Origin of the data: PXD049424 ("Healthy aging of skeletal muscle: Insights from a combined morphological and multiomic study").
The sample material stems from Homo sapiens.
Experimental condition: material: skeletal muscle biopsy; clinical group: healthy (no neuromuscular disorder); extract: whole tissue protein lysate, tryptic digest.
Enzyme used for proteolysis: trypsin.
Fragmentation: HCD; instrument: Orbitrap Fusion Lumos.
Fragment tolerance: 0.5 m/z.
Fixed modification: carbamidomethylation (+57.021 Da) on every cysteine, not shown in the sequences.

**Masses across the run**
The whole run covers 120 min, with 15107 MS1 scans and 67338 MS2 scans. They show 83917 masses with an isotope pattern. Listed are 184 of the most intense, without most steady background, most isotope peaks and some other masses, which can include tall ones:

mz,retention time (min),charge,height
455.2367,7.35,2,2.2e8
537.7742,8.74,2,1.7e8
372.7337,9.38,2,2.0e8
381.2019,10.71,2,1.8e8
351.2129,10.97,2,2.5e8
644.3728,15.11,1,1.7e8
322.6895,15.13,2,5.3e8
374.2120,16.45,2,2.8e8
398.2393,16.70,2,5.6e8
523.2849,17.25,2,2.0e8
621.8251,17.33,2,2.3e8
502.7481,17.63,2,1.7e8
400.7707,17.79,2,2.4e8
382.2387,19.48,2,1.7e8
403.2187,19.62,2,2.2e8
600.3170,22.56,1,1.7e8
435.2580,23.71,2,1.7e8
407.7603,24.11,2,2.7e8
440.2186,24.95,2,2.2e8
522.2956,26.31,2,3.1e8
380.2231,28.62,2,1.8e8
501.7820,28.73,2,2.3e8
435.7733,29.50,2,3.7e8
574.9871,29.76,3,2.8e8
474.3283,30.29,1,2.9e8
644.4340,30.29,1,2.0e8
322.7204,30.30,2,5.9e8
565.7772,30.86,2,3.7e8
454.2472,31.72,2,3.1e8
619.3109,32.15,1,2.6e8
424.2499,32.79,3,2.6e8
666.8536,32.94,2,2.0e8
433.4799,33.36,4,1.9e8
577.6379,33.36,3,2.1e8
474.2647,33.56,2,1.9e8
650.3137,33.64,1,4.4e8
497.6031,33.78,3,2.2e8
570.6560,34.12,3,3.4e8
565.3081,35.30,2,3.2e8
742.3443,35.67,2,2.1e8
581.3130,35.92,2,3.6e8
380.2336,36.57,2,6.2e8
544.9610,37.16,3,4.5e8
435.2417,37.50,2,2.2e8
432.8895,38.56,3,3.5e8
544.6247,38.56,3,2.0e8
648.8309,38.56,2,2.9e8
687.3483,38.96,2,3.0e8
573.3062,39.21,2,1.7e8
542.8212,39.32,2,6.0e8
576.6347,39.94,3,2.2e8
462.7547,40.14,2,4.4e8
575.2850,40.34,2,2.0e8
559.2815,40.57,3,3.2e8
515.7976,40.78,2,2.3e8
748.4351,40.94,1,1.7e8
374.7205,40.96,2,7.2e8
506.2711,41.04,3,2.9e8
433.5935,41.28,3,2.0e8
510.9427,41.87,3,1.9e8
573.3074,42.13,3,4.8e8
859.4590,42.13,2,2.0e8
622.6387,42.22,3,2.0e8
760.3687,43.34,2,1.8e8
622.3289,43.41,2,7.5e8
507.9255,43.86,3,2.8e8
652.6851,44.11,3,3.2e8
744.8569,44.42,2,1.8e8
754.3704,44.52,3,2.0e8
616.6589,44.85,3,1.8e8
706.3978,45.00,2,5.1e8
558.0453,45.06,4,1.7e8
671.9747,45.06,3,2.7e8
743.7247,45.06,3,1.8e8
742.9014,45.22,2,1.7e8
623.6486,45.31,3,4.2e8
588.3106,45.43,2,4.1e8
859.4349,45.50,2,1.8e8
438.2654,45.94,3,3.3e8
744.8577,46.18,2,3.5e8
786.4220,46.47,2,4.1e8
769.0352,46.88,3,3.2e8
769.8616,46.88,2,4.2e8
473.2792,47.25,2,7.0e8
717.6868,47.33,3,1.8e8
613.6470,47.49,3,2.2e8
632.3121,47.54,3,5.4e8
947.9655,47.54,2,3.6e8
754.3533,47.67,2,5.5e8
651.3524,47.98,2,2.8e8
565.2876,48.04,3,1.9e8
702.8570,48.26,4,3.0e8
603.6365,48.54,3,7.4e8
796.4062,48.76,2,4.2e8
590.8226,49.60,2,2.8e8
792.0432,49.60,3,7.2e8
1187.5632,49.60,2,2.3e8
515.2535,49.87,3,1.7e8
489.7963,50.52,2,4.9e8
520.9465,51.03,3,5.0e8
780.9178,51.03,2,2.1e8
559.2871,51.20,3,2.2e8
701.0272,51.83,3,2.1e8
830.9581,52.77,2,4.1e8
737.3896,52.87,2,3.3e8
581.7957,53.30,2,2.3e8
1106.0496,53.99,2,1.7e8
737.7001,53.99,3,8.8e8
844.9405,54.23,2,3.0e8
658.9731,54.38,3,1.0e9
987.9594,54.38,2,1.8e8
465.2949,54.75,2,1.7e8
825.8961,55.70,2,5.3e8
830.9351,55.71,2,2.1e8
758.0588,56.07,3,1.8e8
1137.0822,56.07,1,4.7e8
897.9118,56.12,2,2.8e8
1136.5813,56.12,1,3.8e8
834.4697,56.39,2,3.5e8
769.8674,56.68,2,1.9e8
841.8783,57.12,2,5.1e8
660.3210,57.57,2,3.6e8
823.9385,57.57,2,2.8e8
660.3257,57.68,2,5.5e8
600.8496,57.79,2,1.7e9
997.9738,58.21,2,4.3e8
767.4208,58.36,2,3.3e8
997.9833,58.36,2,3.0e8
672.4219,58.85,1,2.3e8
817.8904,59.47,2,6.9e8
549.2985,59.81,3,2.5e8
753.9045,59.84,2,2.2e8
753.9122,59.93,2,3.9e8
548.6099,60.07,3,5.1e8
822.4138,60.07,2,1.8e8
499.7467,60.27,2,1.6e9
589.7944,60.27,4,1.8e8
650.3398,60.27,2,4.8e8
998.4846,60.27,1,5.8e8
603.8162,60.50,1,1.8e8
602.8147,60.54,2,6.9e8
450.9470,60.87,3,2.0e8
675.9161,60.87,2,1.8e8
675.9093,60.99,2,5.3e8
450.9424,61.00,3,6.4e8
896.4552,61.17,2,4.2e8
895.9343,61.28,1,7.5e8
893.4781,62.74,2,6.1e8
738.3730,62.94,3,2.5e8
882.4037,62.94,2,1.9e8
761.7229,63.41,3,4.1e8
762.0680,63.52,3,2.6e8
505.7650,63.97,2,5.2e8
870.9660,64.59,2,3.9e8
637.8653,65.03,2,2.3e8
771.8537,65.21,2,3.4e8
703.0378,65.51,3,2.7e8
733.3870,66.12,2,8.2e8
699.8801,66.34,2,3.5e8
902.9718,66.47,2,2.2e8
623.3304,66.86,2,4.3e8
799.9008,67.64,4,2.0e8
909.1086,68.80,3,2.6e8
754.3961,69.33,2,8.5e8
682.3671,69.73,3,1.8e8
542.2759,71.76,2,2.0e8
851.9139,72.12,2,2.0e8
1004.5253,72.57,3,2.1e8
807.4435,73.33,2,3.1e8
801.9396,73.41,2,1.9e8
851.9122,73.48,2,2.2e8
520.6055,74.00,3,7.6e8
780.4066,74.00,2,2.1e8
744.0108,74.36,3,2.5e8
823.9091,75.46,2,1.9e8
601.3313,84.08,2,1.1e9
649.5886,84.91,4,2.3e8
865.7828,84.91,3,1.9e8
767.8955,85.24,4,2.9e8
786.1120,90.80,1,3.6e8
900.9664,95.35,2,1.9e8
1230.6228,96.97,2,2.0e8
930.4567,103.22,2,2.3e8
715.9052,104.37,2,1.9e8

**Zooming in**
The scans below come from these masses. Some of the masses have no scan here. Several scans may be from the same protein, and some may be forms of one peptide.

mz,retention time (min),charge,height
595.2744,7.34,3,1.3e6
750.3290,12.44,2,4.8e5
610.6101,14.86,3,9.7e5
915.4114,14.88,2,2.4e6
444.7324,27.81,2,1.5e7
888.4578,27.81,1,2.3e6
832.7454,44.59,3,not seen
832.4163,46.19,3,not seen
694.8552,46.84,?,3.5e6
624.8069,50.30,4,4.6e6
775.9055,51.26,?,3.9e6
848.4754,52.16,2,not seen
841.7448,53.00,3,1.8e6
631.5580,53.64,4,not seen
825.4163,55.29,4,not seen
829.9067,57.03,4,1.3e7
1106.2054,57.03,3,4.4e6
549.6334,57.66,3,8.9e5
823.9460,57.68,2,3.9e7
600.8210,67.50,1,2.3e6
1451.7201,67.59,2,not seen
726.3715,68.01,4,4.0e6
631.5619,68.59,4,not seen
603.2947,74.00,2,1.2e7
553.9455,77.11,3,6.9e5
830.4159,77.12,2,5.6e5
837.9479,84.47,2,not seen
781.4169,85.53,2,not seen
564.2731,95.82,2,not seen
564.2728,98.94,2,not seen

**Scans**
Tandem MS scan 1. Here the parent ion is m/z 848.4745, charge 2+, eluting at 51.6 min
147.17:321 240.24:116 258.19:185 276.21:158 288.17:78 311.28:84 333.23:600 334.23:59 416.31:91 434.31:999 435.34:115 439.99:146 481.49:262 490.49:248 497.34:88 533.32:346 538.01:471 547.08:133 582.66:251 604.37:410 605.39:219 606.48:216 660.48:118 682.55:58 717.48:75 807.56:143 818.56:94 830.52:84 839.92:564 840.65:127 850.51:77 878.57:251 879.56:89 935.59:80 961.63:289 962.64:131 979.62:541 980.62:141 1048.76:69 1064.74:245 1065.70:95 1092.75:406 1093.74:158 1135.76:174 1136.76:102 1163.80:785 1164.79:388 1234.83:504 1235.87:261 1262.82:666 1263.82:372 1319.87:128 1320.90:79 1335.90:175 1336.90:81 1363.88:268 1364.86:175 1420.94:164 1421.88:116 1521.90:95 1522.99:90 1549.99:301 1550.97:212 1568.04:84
Best match: RVIQYFATIAVTGEK
Confidence: 0.99
Source protein: Myosin-1 (MYH1, P12882) (or a close relative)
Fragment annotation:
147.17 → y_1
258.19 → y_2-H2O
276.21 → y_2
333.23 → y_3
416.31 → y_4-H2O
434.31 → y_4
435.34 → y_4 isotope
439.99 → b_7 2+
490.49 → b_8 2+
497.34 → b_4
533.32 → y_5
547.08 → b_9 2+
582.66 → b_10 2+
604.37 → y_6
660.48 → b_5
682.55 → b_12 2+
717.48 → y_7
807.56 → b_6
818.56 → y_8
839.92 → prec-H2O 2+
850.51 → a_7
878.57 → b_7
879.56 → b_7 isotope
961.63 → b_8-H2O
979.62 → b_8
980.62 → b_8 isotope
1064.74 → a_9
1092.75 → b_9
1093.74 → b_9 isotope
1135.76 → a_10
1163.80 → b_10
1164.79 → b_10 isotope
1262.82 → b_11
1263.82 → b_11 isotope
1335.90 → a_12
1363.88 → b_12
1364.86 → b_12 isotope
1420.94 → b_13
1421.88 → b_13 isotope
1521.90 → y_14-H2O or a_14
1549.99 → b_14
1550.97 → b_14 isotope

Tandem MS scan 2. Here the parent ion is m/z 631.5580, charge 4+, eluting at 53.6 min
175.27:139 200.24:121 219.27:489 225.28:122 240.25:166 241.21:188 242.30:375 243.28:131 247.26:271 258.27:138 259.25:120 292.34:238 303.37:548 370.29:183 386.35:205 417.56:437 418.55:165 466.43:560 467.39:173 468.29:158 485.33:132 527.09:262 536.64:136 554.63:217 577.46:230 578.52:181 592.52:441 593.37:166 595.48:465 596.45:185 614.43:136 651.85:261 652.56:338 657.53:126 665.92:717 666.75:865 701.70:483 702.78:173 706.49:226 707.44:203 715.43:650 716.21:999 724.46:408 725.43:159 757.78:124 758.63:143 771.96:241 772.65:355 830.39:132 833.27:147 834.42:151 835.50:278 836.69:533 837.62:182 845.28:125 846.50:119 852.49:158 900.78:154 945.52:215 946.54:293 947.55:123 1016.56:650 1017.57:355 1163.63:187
Best match: LQQFFNHHMFVLEQEEYK[Formyl]K
Confidence: 0.90
Source protein: Myosin-1 (MYH1, P12882) (or a close relative)
Fragment annotation:
225.28 → b_2-NH3
242.30 → b_2
303.37 → y_2
370.29 → b_3
466.43 → y_3
467.39 → y_3 isotope
527.09 → b_8 2+
577.46 → y_4-H2O
592.52 → b_9 2+
595.48 → y_4
596.45 → y_4 isotope
665.92 → b_10 2+
706.49 → y_5-H2O or b_11-H2O 2+
715.43 → b_11 2+
724.46 → y_5
725.43 → y_5 isotope
771.96 → b_12 2+
835.50 → y_6-NH3
836.69 → b_13 2+
852.49 → y_6
900.78 → b_14 2+

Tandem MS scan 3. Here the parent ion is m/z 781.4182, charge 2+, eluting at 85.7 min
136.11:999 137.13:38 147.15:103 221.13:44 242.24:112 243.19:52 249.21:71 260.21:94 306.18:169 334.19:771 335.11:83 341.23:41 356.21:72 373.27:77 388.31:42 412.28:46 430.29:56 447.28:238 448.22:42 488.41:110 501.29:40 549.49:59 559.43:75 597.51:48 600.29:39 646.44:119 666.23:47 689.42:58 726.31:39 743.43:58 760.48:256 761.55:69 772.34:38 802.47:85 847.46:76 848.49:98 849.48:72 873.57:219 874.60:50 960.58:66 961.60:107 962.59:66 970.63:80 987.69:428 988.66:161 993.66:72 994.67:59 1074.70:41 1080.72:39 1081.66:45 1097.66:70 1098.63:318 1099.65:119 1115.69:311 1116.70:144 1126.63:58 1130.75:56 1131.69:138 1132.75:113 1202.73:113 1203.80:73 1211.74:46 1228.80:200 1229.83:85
Best match: [Formyl]-AAYLQNLNSADLLK
Confidence: 0.85
Source protein: Myosin-1 (MYH1, P12882)
Fragment annotation:
136.11 → imm. Y
147.15 → y_1
242.24 → y_2-H2O
260.21 → y_2
306.18 → a_3
334.19 → b_3
373.27 → y_3
430.29 → b_4-NH3
447.28 → b_4
448.22 → b_4 isotope
488.41 → y_4
559.43 → y_5
646.44 → y_6
689.42 → b_6
743.43 → y_7-NH3
760.48 → y_7
761.55 → y_7 isotope
802.47 → b_7
873.57 → y_8
874.60 → y_8 isotope
970.63 → y_9-NH3
987.69 → y_9
988.66 → y_9 isotope
1074.70 → b_10
1097.66 → y_10-H2O
1098.63 → y_10-NH3
1099.65 → y_10-NH3 isotope
1115.69 → y_10
1116.70 → y_10 isotope
1211.74 → y_11-NH3
1228.80 → y_11
1229.83 → y_11 isotope

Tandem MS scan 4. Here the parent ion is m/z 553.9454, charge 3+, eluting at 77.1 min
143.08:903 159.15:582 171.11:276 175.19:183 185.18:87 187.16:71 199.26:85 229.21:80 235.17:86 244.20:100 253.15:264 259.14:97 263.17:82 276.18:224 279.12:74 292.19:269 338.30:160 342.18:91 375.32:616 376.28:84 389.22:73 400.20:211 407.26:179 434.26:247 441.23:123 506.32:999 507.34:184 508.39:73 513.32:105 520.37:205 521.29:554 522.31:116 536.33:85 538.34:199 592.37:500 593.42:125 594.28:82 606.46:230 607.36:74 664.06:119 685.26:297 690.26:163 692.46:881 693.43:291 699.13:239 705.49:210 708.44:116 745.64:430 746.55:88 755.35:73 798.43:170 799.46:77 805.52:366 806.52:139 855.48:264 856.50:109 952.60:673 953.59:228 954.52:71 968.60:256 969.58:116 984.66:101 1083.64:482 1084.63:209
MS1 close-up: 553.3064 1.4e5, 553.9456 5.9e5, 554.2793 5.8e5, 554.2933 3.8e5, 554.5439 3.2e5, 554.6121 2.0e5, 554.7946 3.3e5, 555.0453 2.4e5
Best match: AVYDKMFLWMVTR
Confidence: 0.90
Source protein: Myosin-1 (MYH1, P12882)
Fragment annotation:
143.08 → a_2
159.15 → imm. W
171.11 → b_2
175.19 → y_1
276.18 → y_2
375.32 → y_3
376.28 → y_3 isotope
506.32 → y_4
507.34 → y_4 isotope
606.46 → y_9 2+
664.06 → y_10 2+
692.46 → y_5
693.43 → y_5 isotope
708.44 → b_6
745.64 → y_11 2+
805.52 → y_6
806.52 → y_6 isotope
855.48 → b_7
856.50 → b_7 isotope
952.60 → y_7
953.59 → y_7 isotope
968.60 → b_8
969.58 → b_8 isotope
1083.64 → y_8
1084.63 → y_8 isotope

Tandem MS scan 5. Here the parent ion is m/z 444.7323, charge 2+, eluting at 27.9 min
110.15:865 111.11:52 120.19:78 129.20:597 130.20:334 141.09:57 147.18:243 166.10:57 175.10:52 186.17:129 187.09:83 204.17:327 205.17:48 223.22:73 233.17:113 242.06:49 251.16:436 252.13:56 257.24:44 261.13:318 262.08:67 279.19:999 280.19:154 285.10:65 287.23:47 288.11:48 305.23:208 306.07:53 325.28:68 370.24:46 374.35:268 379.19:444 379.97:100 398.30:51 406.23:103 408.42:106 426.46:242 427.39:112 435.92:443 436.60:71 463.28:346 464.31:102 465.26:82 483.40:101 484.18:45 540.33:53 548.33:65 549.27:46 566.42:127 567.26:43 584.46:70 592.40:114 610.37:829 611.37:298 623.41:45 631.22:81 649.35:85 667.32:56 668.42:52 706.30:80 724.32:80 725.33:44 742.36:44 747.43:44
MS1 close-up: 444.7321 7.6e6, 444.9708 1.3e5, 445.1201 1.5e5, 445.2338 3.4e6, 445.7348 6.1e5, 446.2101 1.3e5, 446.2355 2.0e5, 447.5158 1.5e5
Best match: [Formyl]-IHFGTTGK
Confidence: 0.90
Source protein: Myosin-1 (MYH1, P12882) (or a close relative)
Fragment annotation:
110.15 → imm. H
120.19 → imm. F
129.20 → y_1-H2O
147.18 → y_1
186.17 → y_2-H2O
204.17 → y_2
251.16 → a_2
261.13 → b_2-H2O
279.19 → b_2
287.23 → y_3-H2O
288.11 → y_3-NH3
305.23 → y_3
374.35 → y_7 2+
398.30 → a_3
406.23 → y_4
435.92 → prec-H2O 2+
463.28 → y_5
464.31 → y_5 isotope
483.40 → b_4
584.46 → b_5
592.40 → y_6-H2O
610.37 → y_6
611.37 → y_6 isotope
667.32 → b_6-H2O
724.32 → b_7-H2O
725.33 → b_7-H2O isotope
742.36 → b_7
747.43 → y_7

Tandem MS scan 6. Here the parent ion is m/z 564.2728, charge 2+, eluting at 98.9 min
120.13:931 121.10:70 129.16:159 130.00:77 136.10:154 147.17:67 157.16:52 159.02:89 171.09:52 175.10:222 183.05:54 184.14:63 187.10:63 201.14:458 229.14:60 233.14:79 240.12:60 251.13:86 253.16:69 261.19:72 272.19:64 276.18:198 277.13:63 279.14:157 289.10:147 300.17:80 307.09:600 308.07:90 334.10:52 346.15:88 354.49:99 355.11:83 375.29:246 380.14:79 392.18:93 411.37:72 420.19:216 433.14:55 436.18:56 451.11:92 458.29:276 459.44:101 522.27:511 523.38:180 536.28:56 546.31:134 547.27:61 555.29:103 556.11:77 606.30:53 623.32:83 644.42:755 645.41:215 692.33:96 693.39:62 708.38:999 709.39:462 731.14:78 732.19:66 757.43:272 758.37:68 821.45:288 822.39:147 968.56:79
Against scan 4, this peptide measures about 532.28 Da lighter. The peaks in common include that scan's y_1, y_2 and y_3.
Best match: [Formyl]-MFLWM[Oxidation]VTR
Confidence: 0.80
Source protein: Myosin-1 (MYH1, P12882) (or a close relative), if the peptide is right
Fragment annotation:
120.13 → imm. F
157.16 → y_1-H2O
159.02 → imm. W
175.10 → y_1
276.18 → y_2
279.14 → a_2
289.10 → b_2-H2O
307.09 → b_2
375.29 → y_3
392.18 → a_3
411.37 → y_6 2+
420.19 → b_3
522.27 → y_4
523.38 → y_4 isotope
555.29 → prec-H2O 2+
606.30 → b_4
708.38 → y_5
709.39 → y_5 isotope
821.45 → y_6
822.39 → y_6 isotope
968.56 → y_7

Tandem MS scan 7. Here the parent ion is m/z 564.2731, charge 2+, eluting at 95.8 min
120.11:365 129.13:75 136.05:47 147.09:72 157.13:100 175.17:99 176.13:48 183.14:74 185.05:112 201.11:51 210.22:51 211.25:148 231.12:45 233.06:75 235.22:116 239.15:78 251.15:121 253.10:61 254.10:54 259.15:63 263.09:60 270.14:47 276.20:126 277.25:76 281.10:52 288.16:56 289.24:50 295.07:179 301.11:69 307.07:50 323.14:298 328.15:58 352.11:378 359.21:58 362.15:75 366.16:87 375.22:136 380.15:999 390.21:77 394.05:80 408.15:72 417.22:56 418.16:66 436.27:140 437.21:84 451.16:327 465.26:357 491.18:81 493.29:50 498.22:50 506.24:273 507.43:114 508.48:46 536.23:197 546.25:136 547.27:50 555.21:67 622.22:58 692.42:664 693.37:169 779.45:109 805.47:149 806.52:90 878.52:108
Against scan 4, the neutral mass is about 532.28 Da lighter. Shared peaks include that scan's y_1, y_2, y_3, y_4, y_5 and y_6. Moved by the same mass: that scan's b_7 to 323.14 (b_2 here), b_8 to 436.27 (b_3 here).
Best match: [Formyl]-M[Oxidation]FLWMVTR
Confidence: 0.85
Source protein: Myosin-1 (MYH1, P12882) (or a close relative)
Fragment annotation:
120.11 → imm. F
157.13 → y_1-H2O
175.17 → y_1
259.15 → y_2-NH3
276.20 → y_2
295.07 → a_2
323.14 → b_2
375.22 → y_3
408.15 → a_3
418.16 → b_3-H2O
436.27 → b_3
506.24 → y_4
507.43 → y_4 isotope
622.22 → b_4
692.42 → y_5
693.37 → y_5 isotope
805.47 → y_6
806.52 → y_6 isotope

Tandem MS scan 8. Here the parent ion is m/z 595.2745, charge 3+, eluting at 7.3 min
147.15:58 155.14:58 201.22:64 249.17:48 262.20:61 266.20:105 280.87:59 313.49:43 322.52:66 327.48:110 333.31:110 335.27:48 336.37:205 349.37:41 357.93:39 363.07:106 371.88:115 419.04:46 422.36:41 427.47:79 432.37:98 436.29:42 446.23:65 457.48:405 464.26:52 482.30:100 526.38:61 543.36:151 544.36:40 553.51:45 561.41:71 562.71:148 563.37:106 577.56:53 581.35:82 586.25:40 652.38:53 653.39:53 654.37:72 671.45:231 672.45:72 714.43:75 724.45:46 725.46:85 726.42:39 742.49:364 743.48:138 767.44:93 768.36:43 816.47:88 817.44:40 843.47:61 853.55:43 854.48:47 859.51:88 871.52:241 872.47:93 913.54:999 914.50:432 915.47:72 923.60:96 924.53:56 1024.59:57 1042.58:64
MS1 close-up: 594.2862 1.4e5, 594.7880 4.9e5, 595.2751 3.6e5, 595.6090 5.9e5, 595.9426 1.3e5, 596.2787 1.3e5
Best match: QREEQAEPD[Dehydrated]GTEVADK
Confidence: 0.45
Could also be: QREEQAEPDGT[Dehydrated]EVADK (confidence 0.40)
The site of the modification is ambiguous.
Source protein: Myosin-1 (MYH1, P12882) (or a close relative)
Fragment annotation, assuming the first:
147.15 → y_1
262.20 → y_2
333.31 → y_3
336.37 → b_5 2+
371.88 → b_6 2+
432.37 → y_4
436.29 → b_7 2+
457.48 → y_9 2+
526.38 → b_4-NH3
543.36 → b_4
561.41 → y_5
654.37 → b_5-NH3
671.45 → b_5
672.45 → b_5 isotope
714.43 → a_6
724.45 → b_6-H2O
725.46 → b_6-NH3
742.49 → b_6
743.48 → b_6 isotope
816.47 → y_8
817.44 → y_8 isotope
843.47 → a_7
853.55 → b_7-H2O
854.48 → b_7-NH3
871.52 → b_7
872.47 → b_7 isotope
913.54 → y_9
914.50 → y_9 isotope
1024.59 → y_10-H2O
1042.58 → y_10

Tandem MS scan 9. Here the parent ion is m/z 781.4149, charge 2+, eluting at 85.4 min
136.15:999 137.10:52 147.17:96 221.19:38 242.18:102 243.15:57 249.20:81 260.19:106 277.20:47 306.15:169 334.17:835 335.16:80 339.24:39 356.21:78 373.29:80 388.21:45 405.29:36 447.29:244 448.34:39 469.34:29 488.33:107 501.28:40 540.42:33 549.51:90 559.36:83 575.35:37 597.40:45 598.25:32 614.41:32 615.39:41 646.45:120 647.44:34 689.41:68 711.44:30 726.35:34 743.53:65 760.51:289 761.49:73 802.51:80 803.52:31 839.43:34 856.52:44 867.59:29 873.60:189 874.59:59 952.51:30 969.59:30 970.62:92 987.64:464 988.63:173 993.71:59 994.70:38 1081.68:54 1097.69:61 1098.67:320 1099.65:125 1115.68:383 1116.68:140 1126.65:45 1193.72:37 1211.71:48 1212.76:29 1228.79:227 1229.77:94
The same precursor as scan 3 and at about the same time. Recurring here: that scan's y_4, y_5, y_6, y_7, y_8, y_9, y_10 and y_11.
Best match: [Formyl]-AAYLQNLNSADLLK
Confidence: 0.85
Source protein: Myosin-1 (MYH1, P12882)
Fragment annotation:
136.15 → imm. Y
147.17 → y_1
242.18 → y_2-H2O
260.19 → y_2
306.15 → a_3
334.17 → b_3
373.29 → y_3
447.29 → b_4
448.34 → b_4 isotope
488.33 → y_4
549.51 → y_10-H2O 2+
559.36 → y_5
575.35 → b_5
646.45 → y_6
647.44 → y_6 isotope
689.41 → b_6
743.53 → y_7-NH3
760.51 → y_7
761.49 → y_7 isotope
802.51 → b_7
803.52 → b_7 isotope
856.52 → y_8-NH3
873.60 → y_8
874.59 → y_8 isotope
969.59 → y_9-H2O
970.62 → y_9-NH3
987.64 → y_9
988.63 → y_9 isotope
1097.69 → y_10-H2O
1098.67 → y_10-NH3
1099.65 → y_10-NH3 isotope
1115.68 → y_10
1116.68 → y_10 isotope
1211.71 → y_11-NH3
1212.76 → y_11-NH3 isotope
1228.79 → y_11
1229.77 → y_11 isotope

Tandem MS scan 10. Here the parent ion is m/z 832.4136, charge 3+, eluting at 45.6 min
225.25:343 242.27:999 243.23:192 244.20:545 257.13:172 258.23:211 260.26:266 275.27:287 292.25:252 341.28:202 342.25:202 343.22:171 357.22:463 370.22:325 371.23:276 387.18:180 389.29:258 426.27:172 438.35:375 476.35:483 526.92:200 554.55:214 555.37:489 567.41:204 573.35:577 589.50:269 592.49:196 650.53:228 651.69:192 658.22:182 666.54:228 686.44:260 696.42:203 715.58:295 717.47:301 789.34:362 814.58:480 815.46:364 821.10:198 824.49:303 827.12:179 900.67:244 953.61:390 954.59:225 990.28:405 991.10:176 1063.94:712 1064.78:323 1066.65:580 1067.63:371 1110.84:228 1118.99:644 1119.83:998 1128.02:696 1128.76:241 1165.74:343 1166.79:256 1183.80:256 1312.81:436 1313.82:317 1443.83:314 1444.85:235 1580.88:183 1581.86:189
Relative to scan 2, this peptide measures about 27.98 Da lighter. Shared peaks include scan 2's b_2, b_3, b_8 2+, b_9 2+, b_11 2+ and b_14 2+. Moved by the same mass: scan 2's y_2 to 275.27, y_3 to 438.35, y_4 to 567.41, y_5 to 696.42, y_6 to 824.49.
Best match: LQQFFNHHMFVLEQEEYKK
Confidence: 0.99
Source protein: Myosin-1 (MYH1, P12882) (or a close relative)
Fragment annotation:
225.25 → b_2-NH3
242.27 → b_2
258.23 → y_2-NH3
275.27 → y_2
370.22 → b_3
438.35 → y_3
526.92 → b_8 2+
567.41 → y_4
573.35 → y_13 3+
592.49 → b_9 2+
696.42 → y_5
715.58 → b_11 2+
824.49 → y_6
900.67 → b_14 2+
953.61 → y_7
954.59 → y_7 isotope
990.28 → y_15 2+
1063.94 → y_16 2+
1066.65 → y_8
1067.63 → y_8 isotope
1128.02 → y_17 2+
1165.74 → y_9
1166.79 → y_9 isotope
1183.80 → b_9
1312.81 → y_10
1313.82 → y_10 isotope
1443.83 → y_11
1444.85 → y_11 isotope
1580.88 → y_12
1581.86 → y_12 isotope

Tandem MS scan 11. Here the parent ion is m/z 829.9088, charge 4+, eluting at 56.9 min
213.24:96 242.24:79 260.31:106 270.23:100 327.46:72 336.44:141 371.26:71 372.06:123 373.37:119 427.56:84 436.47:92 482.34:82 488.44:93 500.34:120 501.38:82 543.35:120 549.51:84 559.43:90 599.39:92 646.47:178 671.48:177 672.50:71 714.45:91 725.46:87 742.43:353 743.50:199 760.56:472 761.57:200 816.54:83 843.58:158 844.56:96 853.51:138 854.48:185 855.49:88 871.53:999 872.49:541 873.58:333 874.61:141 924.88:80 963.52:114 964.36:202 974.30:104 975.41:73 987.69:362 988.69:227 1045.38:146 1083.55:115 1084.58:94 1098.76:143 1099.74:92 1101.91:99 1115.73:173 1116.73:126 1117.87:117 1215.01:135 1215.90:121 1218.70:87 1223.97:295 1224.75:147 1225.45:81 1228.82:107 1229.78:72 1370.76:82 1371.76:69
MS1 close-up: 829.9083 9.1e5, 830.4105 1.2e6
Compared with scan 3, this peptide measures about 1754.78 Da heavier. Shared peaks include that scan's y_4, y_5, y_6, y_7, y_8, y_9, y_10 and y_11.
Best match: QREEQAEPDGTEVADKAAYLQNLNSADLLK
Confidence: 0.99
Source protein: Myosin-1 (MYH1, P12882)
Fragment annotation:
242.24 → y_2-H2O
260.31 → y_2
327.46 → b_5-H2O 2+
336.44 → b_5 2+
373.37 → y_3
436.47 → b_7 2+
488.44 → y_4
543.35 → b_4
559.43 → y_5
646.47 → y_6
671.48 → b_5
672.50 → b_5 isotope
714.45 → a_6
725.46 → b_6-NH3
742.43 → b_6
760.56 → y_7
761.57 → y_7 isotope
816.54 → y_23 3+
853.51 → b_7-H2O or b_23 3+
854.48 → b_7-NH3
855.49 → b_7-NH3 isotope
871.53 → b_7
872.49 → b_7 isotope
873.58 → y_8
874.61 → y_8 isotope
924.88 → y_17 2+
963.52 → b_18 2+
974.30 → y_18 2+
987.69 → y_9
988.69 → y_9 isotope
1045.38 → b_19 2+
1083.55 → b_9
1084.58 → b_9 isotope
1101.91 → b_20 2+
1115.73 → y_10
1116.73 → y_10 isotope
1223.97 → y_23 2+
1228.82 → y_11
1229.78 → y_11 isotope
1370.76 → b_12 or b_25-H2O 2+

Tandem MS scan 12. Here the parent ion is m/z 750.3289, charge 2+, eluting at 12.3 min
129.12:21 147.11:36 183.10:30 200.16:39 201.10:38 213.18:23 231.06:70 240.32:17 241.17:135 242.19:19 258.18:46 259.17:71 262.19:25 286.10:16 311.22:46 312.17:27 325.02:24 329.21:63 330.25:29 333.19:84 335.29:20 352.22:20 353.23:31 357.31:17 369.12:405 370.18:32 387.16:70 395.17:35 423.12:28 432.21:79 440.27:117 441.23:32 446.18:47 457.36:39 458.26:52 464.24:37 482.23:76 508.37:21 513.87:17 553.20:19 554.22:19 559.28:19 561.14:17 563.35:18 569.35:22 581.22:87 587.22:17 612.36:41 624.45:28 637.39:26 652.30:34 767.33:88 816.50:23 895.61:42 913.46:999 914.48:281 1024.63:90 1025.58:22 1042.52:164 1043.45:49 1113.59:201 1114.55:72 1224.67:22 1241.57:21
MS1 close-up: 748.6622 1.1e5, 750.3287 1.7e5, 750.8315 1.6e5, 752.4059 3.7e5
Best match: EEQAEPD[Dehydrated]GTEVADK
Confidence: 0.55
Could also be: EEQAEPDGT[Dehydrated]EVADK (confidence 0.30)
The site of the modification is ambiguous.
Source protein: Myosin-1 (MYH1, P12882) (or a close relative)
Fragment annotation, assuming the first:
129.12 → y_1-H2O
147.11 → y_1
231.06 → a_2
241.17 → b_2-H2O
259.17 → b_2
262.19 → y_2
333.19 → y_3
369.12 → b_3-H2O
387.16 → b_3
432.21 → y_4
440.27 → b_4-H2O
457.36 → y_9 2+
458.26 → b_4
569.35 → b_5-H2O
816.50 → y_8
913.46 → y_9
914.48 → y_9 isotope
1024.63 → y_10-H2O
1025.58 → y_10-H2O isotope
1042.52 → y_10
1043.45 → y_10 isotope
1113.59 → y_11
1114.55 → y_11 isotope
1224.67 → y_12-NH3
1241.57 → y_12

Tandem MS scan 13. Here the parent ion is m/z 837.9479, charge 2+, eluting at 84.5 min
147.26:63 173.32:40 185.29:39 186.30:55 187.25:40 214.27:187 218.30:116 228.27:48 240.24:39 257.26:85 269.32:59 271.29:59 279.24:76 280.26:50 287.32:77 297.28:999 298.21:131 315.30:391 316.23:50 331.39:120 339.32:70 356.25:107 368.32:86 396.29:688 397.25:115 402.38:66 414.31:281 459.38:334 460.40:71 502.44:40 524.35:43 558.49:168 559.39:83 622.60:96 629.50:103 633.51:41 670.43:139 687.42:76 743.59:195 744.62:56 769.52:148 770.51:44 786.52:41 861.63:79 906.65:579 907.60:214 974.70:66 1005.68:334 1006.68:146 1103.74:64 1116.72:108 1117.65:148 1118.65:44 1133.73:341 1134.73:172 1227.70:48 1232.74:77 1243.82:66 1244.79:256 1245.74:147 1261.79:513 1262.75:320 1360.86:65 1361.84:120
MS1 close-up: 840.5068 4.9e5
Best match: [Formyl]-GQTVQQVYNAVGALAK
Confidence: 0.85
Source protein: Myosin-1 (MYH1, P12882) (or a close relative)
Fragment annotation:
147.26 → y_1
186.30 → a_2
214.27 → b_2
218.30 → y_2
287.32 → a_3
297.28 → b_3-H2O
315.30 → b_3
331.39 → y_3
396.29 → b_4-H2O
402.38 → y_4
414.31 → b_4
459.38 → y_5
460.40 → y_5 isotope
524.35 → b_5-H2O
558.49 → y_6
559.39 → y_6 isotope
629.50 → y_7
670.43 → b_6
743.59 → y_8
744.62 → y_8 isotope
769.52 → b_7
770.51 → b_7 isotope
786.52 → y_15-H2O 2+
906.65 → y_9
907.60 → y_9 isotope
1005.68 → y_10
1006.68 → y_10 isotope
1116.72 → y_11-NH3
1117.65 → b_10
1118.65 → b_10 isotope
1133.73 → y_11
1134.73 → y_11 isotope
1243.82 → y_12-H2O
1244.79 → y_12-NH3
1245.74 → y_12-NH3 isotope
1261.79 → y_12
1262.75 → y_12 isotope
1360.86 → y_13

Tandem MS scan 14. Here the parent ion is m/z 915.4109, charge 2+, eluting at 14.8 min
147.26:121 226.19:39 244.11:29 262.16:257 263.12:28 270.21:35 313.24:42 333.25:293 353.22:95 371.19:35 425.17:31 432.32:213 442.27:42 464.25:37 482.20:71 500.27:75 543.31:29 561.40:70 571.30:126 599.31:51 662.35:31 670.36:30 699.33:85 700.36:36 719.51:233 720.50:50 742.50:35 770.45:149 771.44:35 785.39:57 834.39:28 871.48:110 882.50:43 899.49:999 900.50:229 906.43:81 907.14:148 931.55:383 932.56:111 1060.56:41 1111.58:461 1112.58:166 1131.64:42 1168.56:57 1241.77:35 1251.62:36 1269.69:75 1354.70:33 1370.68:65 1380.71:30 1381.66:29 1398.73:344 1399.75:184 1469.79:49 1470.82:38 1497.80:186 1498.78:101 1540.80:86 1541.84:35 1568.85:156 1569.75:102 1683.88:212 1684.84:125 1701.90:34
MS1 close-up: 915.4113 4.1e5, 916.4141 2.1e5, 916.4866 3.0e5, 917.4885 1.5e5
Best match: [Formyl]-QREEQAEPDGTEVADK
Confidence: 0.85
Source protein: Myosin-1 (MYH1, P12882) (or a close relative)
Fragment annotation:
147.26 → y_1
262.16 → y_2
313.24 → b_2
333.25 → y_3
425.17 → b_3-NH3
432.32 → y_4
442.27 → b_3
561.40 → y_5
571.30 → b_4
662.35 → y_6
699.33 → b_5
700.36 → b_5 isotope
719.51 → y_7
720.50 → y_7 isotope
742.50 → a_6
770.45 → b_6
771.44 → b_6 isotope
834.39 → y_8
871.48 → a_7
882.50 → b_7-NH3
899.49 → b_7
900.50 → b_7 isotope
906.43 → prec-H2O 2+
931.55 → y_9
932.56 → y_9 isotope
1060.56 → y_10
1111.58 → b_9
1112.58 → b_9 isotope
1131.64 → y_11
1168.56 → b_10
1251.62 → b_11-H2O
1269.69 → b_11
1380.71 → b_12-H2O
1398.73 → b_12
1399.75 → b_12 isotope
1469.79 → a_13
1497.80 → b_13
1498.78 → b_13 isotope
1540.80 → a_14
1568.85 → b_14
1569.75 → b_14 isotope
1683.88 → b_15
1684.84 → b_15 isotope

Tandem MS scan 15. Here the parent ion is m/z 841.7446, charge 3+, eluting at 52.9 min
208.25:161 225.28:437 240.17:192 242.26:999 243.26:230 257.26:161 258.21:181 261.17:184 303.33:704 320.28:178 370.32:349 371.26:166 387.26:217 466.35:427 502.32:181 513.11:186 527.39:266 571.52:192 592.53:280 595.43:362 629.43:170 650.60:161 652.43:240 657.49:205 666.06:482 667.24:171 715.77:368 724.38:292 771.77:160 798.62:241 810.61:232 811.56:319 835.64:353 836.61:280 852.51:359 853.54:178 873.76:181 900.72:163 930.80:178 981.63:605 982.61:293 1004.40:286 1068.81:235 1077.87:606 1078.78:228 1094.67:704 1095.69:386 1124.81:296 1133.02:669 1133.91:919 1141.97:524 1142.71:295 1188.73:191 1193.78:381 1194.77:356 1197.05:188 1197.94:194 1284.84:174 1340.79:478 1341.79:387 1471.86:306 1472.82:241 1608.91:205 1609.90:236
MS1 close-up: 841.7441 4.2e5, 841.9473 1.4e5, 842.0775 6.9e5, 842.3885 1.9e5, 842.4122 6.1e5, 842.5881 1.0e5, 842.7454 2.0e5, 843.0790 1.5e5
Same neutral mass as scan 2, at another charge. Recurring here: scan 2's b_10 2+, b_11 2+, b_14 2+, y_2, y_3, y_4, y_5 and y_6.
Best match: LQQFFNHHMFVLEQEEYK[Formyl]K
Confidence: 0.90
Source protein: Myosin-1 (MYH1, P12882) (or a close relative)
Fragment annotation:
225.28 → b_2-NH3
242.26 → b_2
303.33 → y_2
370.32 → b_3
466.35 → y_3
592.53 → b_9 2+
595.43 → y_4
666.06 → b_10 2+
715.77 → b_11 2+
724.38 → y_5
852.51 → y_6
853.54 → y_6 isotope
873.76 → y_13 2+
900.72 → b_14 2+
930.80 → y_14 2+
981.63 → y_7
982.61 → y_7 isotope
1004.40 → y_15 2+
1068.81 → y_16-H2O 2+
1077.87 → y_16 2+
1094.67 → y_8
1095.69 → y_8 isotope
1141.97 → y_17 2+
1193.78 → y_9
1194.77 → y_9 isotope
1340.79 → y_10
1341.79 → y_10 isotope
1471.86 → y_11
1472.82 → y_11 isotope
1608.91 → y_12
1609.90 → y_12 isotope

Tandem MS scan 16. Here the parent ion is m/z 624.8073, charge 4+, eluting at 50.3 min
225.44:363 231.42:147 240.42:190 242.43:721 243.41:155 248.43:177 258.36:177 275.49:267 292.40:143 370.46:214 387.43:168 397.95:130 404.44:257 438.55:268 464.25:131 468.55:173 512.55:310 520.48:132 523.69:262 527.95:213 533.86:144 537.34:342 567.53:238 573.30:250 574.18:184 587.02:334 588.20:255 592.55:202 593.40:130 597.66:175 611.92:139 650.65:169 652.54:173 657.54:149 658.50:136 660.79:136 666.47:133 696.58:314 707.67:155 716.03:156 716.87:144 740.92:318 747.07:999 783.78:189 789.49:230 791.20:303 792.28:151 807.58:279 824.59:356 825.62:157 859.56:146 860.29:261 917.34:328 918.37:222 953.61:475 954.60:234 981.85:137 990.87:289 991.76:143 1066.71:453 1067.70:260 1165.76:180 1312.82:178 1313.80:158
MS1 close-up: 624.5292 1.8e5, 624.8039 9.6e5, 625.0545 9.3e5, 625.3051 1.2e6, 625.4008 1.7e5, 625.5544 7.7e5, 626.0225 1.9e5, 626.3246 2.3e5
Against scan 10, the neutral mass is about 0.98 Da heavier. Recurring here: that scan's y_3, y_4, y_5, y_6, y_7, y_8, y_9 and y_10.
Best match: LQQFFN[Deamidated]HHMFVLEQEEYKK
Confidence: 0.65
Could also be: LQQ[Deamidated]FFNHHMFVLEQEEYKK (confidence 0.20)
The site of the modification is ambiguous.
Source protein: Myosin-1 (MYH1, P12882) (or a close relative)
Fragment annotation, assuming the first:
242.43 → b_2
258.36 → y_2-NH3
275.49 → y_2
370.46 → b_3
438.55 → y_3
567.53 → y_4
666.47 → b_10 2+
696.58 → y_5
716.03 → b_11 2+
791.20 → y_12 2+
807.58 → y_6-NH3
824.59 → y_6
825.62 → y_6 isotope
859.56 → y_13 2+
917.34 → y_14 2+
953.61 → y_7
954.60 → y_7 isotope
981.85 → y_15-H2O 2+
990.87 → y_15 2+
1066.71 → y_8
1067.70 → y_8 isotope
1165.76 → y_9
1312.82 → y_10

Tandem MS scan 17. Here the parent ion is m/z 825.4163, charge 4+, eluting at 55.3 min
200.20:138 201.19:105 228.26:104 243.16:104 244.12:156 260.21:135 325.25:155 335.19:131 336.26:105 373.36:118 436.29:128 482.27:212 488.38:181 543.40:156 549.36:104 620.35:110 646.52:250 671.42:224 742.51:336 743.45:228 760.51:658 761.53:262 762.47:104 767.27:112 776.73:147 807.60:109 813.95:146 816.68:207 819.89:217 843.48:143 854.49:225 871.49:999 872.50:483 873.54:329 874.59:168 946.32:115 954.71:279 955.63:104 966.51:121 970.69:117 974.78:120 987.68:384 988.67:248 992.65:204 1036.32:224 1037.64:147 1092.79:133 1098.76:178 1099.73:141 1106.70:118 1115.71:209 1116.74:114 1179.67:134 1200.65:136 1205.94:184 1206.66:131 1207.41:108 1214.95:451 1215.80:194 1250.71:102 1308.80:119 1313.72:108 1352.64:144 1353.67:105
Best match: QREEQAEPD[Dehydrated]GTEVADKAAYLQNLNSADLLK
Confidence: 0.40
Could also be: QREEQAEPDGT[Dehydrated]EVADKAAYLQNLNSADLLK (confidence 0.20); QREEQAEPDGTEVAD[Dehydrated]KAAYLQNLNSADLLK (confidence 0.20); QREEQAEPDGTE[Dehydrated]VADKAAYLQNLNSADLLK (confidence 0.05)
The site of the modification is ambiguous.
Source protein: Myosin-1 (MYH1, P12882)
Fragment annotation, assuming the first:
260.21 → y_2
373.36 → y_3
436.29 → b_7 2+
488.38 → y_4
543.40 → b_4
646.52 → y_6
671.42 → b_5
742.51 → b_6
760.51 → y_7
761.53 → y_7 isotope
843.48 → a_7
854.49 → b_7-NH3
871.49 → b_7
872.50 → b_7 isotope
954.71 → b_18 2+
987.68 → y_9
988.67 → y_9 isotope
1036.32 → b_19 2+
1092.79 → b_20 2+
1115.71 → y_10
1116.74 → y_10 isotope
1214.95 → y_23 2+
1352.64 → b_12
1353.67 → b_12 isotope

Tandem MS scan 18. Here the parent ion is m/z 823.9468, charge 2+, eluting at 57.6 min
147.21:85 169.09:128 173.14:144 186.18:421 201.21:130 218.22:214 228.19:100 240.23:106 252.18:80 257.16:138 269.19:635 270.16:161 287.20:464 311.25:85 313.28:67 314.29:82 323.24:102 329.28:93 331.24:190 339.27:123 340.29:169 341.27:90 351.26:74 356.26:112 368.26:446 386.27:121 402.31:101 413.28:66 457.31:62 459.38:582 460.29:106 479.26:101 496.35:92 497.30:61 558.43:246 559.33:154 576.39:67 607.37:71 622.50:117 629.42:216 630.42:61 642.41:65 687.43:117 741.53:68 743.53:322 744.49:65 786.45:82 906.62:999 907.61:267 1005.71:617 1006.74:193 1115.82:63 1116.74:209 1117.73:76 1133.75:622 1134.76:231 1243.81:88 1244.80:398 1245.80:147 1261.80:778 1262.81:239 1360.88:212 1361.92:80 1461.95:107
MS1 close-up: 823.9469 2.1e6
Against scan 13, this peptide measures about 28.00 Da lighter. The peaks in common include that scan's y_6, y_7, y_8, y_9, y_10, y_11, y_12 and y_13. Shifted by that mass: that scan's b_2 to 186.18, b_3 to 287.20, b_4 to 386.27, b_6 to 642.41, b_7 to 741.53.
Best match: GQTVQQVYNAVGALAK
Confidence: 0.99
Source protein: Myosin-1 (MYH1, P12882) (or a close relative)
Fragment annotation:
147.21 → y_1
169.09 → b_2-NH3
186.18 → b_2
201.21 → y_2-NH3
218.22 → y_2
269.19 → b_3-H2O
287.20 → b_3
313.28 → y_3-H2O
314.29 → y_3-NH3
331.24 → y_3
368.26 → b_4-H2O
386.27 → b_4
402.31 → y_4
459.38 → y_5
460.29 → y_5 isotope
496.35 → b_5-H2O
558.43 → y_6
629.42 → y_7
630.42 → y_7 isotope
642.41 → b_6
741.53 → b_7
743.53 → y_8
744.49 → y_8 isotope
906.62 → y_9
907.61 → y_9 isotope
1005.71 → y_10
1006.74 → y_10 isotope
1115.82 → y_11-H2O
1116.74 → y_11-NH3
1117.73 → y_11-NH3 isotope
1133.75 → y_11
1134.76 → y_11 isotope
1243.81 → y_12-H2O
1244.80 → y_12-NH3
1261.80 → y_12
1262.81 → y_12 isotope
1360.88 → y_13
1361.92 → y_13 isotope
1461.95 → y_14

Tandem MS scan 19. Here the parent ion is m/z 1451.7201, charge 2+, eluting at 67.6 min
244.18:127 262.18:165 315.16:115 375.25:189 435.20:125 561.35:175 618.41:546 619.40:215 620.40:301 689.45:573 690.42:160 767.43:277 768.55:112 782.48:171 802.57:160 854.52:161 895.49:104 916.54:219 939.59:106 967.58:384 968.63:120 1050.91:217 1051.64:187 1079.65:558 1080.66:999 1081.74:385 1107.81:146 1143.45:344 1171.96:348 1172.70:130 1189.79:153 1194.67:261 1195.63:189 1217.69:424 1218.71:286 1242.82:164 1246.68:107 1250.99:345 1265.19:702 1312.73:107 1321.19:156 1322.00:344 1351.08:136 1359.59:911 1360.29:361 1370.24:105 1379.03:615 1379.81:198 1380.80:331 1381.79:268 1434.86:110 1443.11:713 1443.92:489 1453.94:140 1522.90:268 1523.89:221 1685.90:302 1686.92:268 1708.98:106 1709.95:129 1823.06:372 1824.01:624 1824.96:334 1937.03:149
Best match: GKPEAHFSLIHYAGTVDYNIAGWLDK
Confidence: 0.90
Source protein: Myosin-1 (MYH1, P12882)
Fragment annotation:
244.18 → y_2-H2O
262.18 → y_2
375.25 → y_3
561.35 → y_4
618.41 → y_5
619.40 → y_5 isotope
620.40 → b_6
689.45 → y_6
690.42 → y_6 isotope
767.43 → b_7
768.55 → b_7 isotope
802.57 → y_7
854.52 → b_8
916.54 → y_8
939.59 → a_9
967.58 → b_9
968.63 → b_9 isotope
1079.65 → y_9
1080.66 → b_10
1081.74 → b_10 isotope
1107.81 → b_20 2+
1171.96 → b_22 2+
1189.79 → a_11
1194.67 → y_10
1195.63 → y_10 isotope
1217.69 → b_11
1218.71 → b_11 isotope
1359.59 → y_24 2+
1379.03 → b_25 2+
1380.80 → b_12
1381.79 → b_12 isotope
1434.86 → b_13-NH3 or y_13-NH3
1443.11 → prec-H2O 2+
1522.90 → y_14
1523.89 → y_14 isotope
1685.90 → y_15
1686.92 → y_15 isotope
1708.98 → b_16
1709.95 → b_16 isotope
1823.06 → y_16
1824.01 → b_17
1824.96 → b_17 isotope

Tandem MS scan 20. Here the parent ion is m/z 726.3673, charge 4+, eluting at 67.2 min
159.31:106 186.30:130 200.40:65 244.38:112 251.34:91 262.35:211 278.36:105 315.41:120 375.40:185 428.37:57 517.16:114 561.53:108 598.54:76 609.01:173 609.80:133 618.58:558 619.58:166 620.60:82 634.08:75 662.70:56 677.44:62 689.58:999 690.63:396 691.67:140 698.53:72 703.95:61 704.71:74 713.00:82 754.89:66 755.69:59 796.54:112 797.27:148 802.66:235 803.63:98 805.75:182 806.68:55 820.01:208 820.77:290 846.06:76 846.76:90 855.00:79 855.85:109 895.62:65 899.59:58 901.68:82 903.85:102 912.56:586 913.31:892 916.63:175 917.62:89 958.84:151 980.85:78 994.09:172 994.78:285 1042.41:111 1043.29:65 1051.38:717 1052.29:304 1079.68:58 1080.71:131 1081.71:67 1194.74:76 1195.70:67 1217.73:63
Same neutral mass as scan 19, in a different charge state and at about the same time. Recurring here: that scan's y_3, y_4, y_5, y_6, y_7, y_8, y_9 and y_10.
Best match: GKPEAHFSLIHYAGTVDYNIAGWLDK
Confidence: 0.99
Source protein: Myosin-1 (MYH1, P12882)
Fragment annotation:
159.31 → imm. W
186.30 → b_2
244.38 → y_2-H2O
262.35 → y_2
375.40 → y_3
561.53 → y_4
618.58 → y_5
619.58 → y_5 isotope
689.58 → y_6
690.63 → y_6 isotope
713.00 → y_19 3+
796.54 → b_15-H2O 2+
802.66 → y_7
803.63 → y_7 isotope
805.75 → b_15 2+
846.06 → b_16-H2O 2+
855.00 → b_16 2+
899.59 → y_8-NH3
903.85 → b_17-H2O 2+ or y_16-NH3 2+
916.63 → y_8
917.62 → y_8 isotope
994.09 → b_18 2+
1042.41 → b_19-H2O 2+
1051.38 → b_19 2+
1079.68 → y_9
1080.71 → b_10
1081.71 → b_10 isotope
1194.74 → y_10
1195.70 → y_10 isotope
1217.73 → b_11

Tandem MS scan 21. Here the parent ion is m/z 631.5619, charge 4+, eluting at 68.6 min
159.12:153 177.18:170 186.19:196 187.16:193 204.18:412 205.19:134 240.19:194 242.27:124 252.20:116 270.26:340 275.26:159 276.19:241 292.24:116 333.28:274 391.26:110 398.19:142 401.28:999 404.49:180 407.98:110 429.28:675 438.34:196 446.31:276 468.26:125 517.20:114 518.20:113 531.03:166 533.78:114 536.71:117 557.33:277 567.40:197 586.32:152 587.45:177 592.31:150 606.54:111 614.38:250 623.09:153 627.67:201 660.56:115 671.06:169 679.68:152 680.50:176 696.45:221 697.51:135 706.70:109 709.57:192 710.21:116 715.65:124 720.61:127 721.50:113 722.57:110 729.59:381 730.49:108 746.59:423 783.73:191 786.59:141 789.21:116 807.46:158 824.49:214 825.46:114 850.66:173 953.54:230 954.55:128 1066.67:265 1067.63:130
Against scan 10, this peptide measures about 28.00 Da heavier. Recurring here: scan 10's y_2, y_3, y_4, y_5, y_6, y_7 and y_8. Moved by the same mass, divided by the ion's charge: scan 10's b_2 to 270.26, b_3 to 398.19, b_9 2+ to 606.54, b_11 2+ to 729.59.
Best match: [Formyl]-LQQFFNHHMFVLEQEEYKK
Confidence: 0.85
Source protein: Myosin-1 (MYH1, P12882) (or a close relative)
Fragment annotation:
242.27 → a_2
252.20 → b_2-H2O
270.26 → b_2
275.26 → y_2
398.19 → b_3
438.34 → y_3
567.40 → y_4
606.54 → b_9 2+
671.06 → b_10-H2O 2+
696.45 → y_5
720.61 → b_11-H2O 2+
729.59 → b_11 2+
807.46 → y_6-NH3
824.49 → y_6
825.46 → y_6 isotope
850.66 → b_13 2+ or y_13-H2O 2+
953.54 → y_7
954.55 → y_7 isotope
1066.67 → y_8
1067.63 → y_8 isotope

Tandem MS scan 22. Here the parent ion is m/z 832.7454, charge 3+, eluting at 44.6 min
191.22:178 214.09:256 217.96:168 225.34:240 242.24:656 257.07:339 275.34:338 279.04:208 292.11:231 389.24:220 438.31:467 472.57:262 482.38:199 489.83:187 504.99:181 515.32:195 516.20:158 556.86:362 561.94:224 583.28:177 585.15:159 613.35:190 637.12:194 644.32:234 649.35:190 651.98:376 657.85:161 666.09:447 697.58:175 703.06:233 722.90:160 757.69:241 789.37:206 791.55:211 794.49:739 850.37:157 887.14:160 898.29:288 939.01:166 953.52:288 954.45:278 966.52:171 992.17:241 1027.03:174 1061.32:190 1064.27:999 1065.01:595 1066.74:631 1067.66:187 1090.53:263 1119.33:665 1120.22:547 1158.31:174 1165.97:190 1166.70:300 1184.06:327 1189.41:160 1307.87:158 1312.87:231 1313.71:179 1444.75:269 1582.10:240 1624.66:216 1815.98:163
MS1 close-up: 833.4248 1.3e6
Compared with scan 10, the neutral mass is about 1.00 Da heavier. Recurring here: scan 10's b_2, y_2, y_3 and y_16 2+.
Best match: LQQFFNHHMFVLEQ[Deamidated]EEYKK
Confidence: 0.55
Could also be: LQQFFNHHMFVLEQEEYKK with an M+1 precursor (confidence 0.25)
Either deamidation, or the instrument picked a heavier isotope.
Source protein: Myosin-1 (MYH1, P12882) (or a close relative), if the peptide is right
Fragment annotation, assuming the first:
242.24 → b_2
275.34 → y_2
438.31 → y_3
482.38 → y_11 3+
515.32 → b_12 3+
644.32 → b_15 3+
666.09 → b_10 2+
722.90 → y_11 2+
791.55 → y_12 2+
1064.27 → y_16 2+
1119.33 → y_17-H2O 2+
1166.70 → y_9
1444.75 → y_11

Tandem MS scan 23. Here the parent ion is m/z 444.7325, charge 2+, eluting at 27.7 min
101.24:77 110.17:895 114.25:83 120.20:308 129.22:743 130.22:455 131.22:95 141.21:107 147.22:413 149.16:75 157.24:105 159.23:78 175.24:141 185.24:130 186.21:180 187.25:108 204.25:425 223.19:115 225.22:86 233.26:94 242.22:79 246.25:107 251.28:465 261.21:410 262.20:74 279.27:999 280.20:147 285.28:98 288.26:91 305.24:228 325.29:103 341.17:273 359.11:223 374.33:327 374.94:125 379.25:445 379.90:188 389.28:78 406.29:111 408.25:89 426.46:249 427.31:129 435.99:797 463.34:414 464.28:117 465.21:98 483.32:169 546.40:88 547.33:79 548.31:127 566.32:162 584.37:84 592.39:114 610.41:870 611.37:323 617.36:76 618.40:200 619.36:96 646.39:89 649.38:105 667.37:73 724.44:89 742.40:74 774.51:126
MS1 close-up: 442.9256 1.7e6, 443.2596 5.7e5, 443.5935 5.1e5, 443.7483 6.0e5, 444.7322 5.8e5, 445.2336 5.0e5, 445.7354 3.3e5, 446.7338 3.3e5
The same precursor as scan 5 and at about the same time. The peaks in common include scan 5's b_7, y_1, y_2, y_3, y_4, y_5, y_6 and y_7 2+.
Best match: [Formyl]-IHFGTTGK
Confidence: 0.90
Source protein: Myosin-1 (MYH1, P12882) (or a close relative)
Fragment annotation:
110.17 → imm. H
114.25 → a_1
120.20 → imm. F
129.22 → y_1-H2O
147.22 → y_1
186.21 → y_2-H2O
204.25 → y_2
242.22 → b_4 2+
251.28 → a_2
261.21 → b_2-H2O
279.27 → b_2
288.26 → y_3-NH3
305.24 → y_3
374.33 → y_7 2+
389.28 → y_4-NH3
406.29 → y_4
408.25 → b_3-H2O
435.99 → prec-H2O 2+
463.34 → y_5
464.28 → y_5 isotope
483.32 → b_4
566.32 → b_5-H2O
584.37 → b_5
592.39 → y_6-H2O
610.41 → y_6
611.37 → y_6 isotope
667.37 → b_6-H2O
724.44 → b_7-H2O
742.40 → b_7

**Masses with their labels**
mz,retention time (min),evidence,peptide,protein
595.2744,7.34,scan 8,QREEQAEPD[Dehydrated]GTEVADK (site uncertain),MYH1 (or a close relative)
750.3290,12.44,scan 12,EEQAEPD[Dehydrated]GTEVADK (site uncertain),MYH1 (or a close relative)
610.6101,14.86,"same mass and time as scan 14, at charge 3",[Formyl]-QREEQAEPDGTEVADK,MYH1 (or a close relative)
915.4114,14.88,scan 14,[Formyl]-QREEQAEPDGTEVADK,MYH1 (or a close relative)
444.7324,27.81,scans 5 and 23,[Formyl]-IHFGTTGK,MYH1 (or a close relative)
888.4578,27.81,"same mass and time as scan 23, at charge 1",[Formyl]-IHFGTTGK,MYH1 (or a close relative)
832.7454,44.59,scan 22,LQQFFNHHMFVLEQ[Deamidated]EEYKK (uncertain),"MYH1 (or a close relative), if the peptide is right"
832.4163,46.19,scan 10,LQQFFNHHMFVLEQEEYKK,MYH1 (or a close relative)
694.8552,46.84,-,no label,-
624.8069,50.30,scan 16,LQQFFN[Deamidated]HHMFVLEQEEYKK (site uncertain),MYH1 (or a close relative)
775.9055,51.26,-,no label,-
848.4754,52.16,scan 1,RVIQYFATIAVTGEK,MYH1 (or a close relative)
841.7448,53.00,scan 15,LQQFFNHHMFVLEQEEYK[Formyl]K,MYH1 (or a close relative)
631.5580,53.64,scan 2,LQQFFNHHMFVLEQEEYK[Formyl]K,MYH1 (or a close relative)
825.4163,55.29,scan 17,QREEQAEPD[Dehydrated]GTEVADKAAYLQNLNSADLLK (site uncertain),MYH1
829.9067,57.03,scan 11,QREEQAEPDGTEVADKAAYLQNLNSADLLK,MYH1
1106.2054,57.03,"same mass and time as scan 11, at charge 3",QREEQAEPDGTEVADKAAYLQNLNSADLLK,MYH1
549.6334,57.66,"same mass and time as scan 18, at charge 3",GQTVQQVYNAVGALAK,MYH1 (or a close relative)
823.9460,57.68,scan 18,GQTVQQVYNAVGALAK,MYH1 (or a close relative)
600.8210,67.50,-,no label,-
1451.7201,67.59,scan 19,GKPEAHFSLIHYAGTVDYNIAGWLDK,MYH1
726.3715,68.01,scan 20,GKPEAHFSLIHYAGTVDYNIAGWLDK,MYH1
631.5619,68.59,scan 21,[Formyl]-LQQFFNHHMFVLEQEEYKK,MYH1 (or a close relative)
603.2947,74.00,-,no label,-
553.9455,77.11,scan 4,AVYDKMFLWMVTR,MYH1
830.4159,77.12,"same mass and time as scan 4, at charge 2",AVYDKMFLWMVTR,MYH1
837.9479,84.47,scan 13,[Formyl]-GQTVQQVYNAVGALAK,MYH1 (or a close relative)
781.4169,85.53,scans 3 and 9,[Formyl]-AAYLQNLNSADLLK,MYH1
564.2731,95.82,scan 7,[Formyl]-M[Oxidation]FLWMVTR,MYH1 (or a close relative)
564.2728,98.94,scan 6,[Formyl]-MFLWM[Oxidation]VTR (uncertain),"MYH1 (or a close relative), if the peptide is right"

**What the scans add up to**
- Scans 1, 2, 3, 4, 5, 7, 8, 9, 10, 11, 12, 13, 14, 15, 16, 17, 18, 19, 20, 21 and 23: 11 peptides of Myosin-1 (MYH1, P12882). These scans cover residues 191-205, 253-260, 371-400, 417-445, 488-506 and 574-599 of its 1939 residues. 7 of the peptides could also come from a close relative. Scans 6 and 22 may belong here too.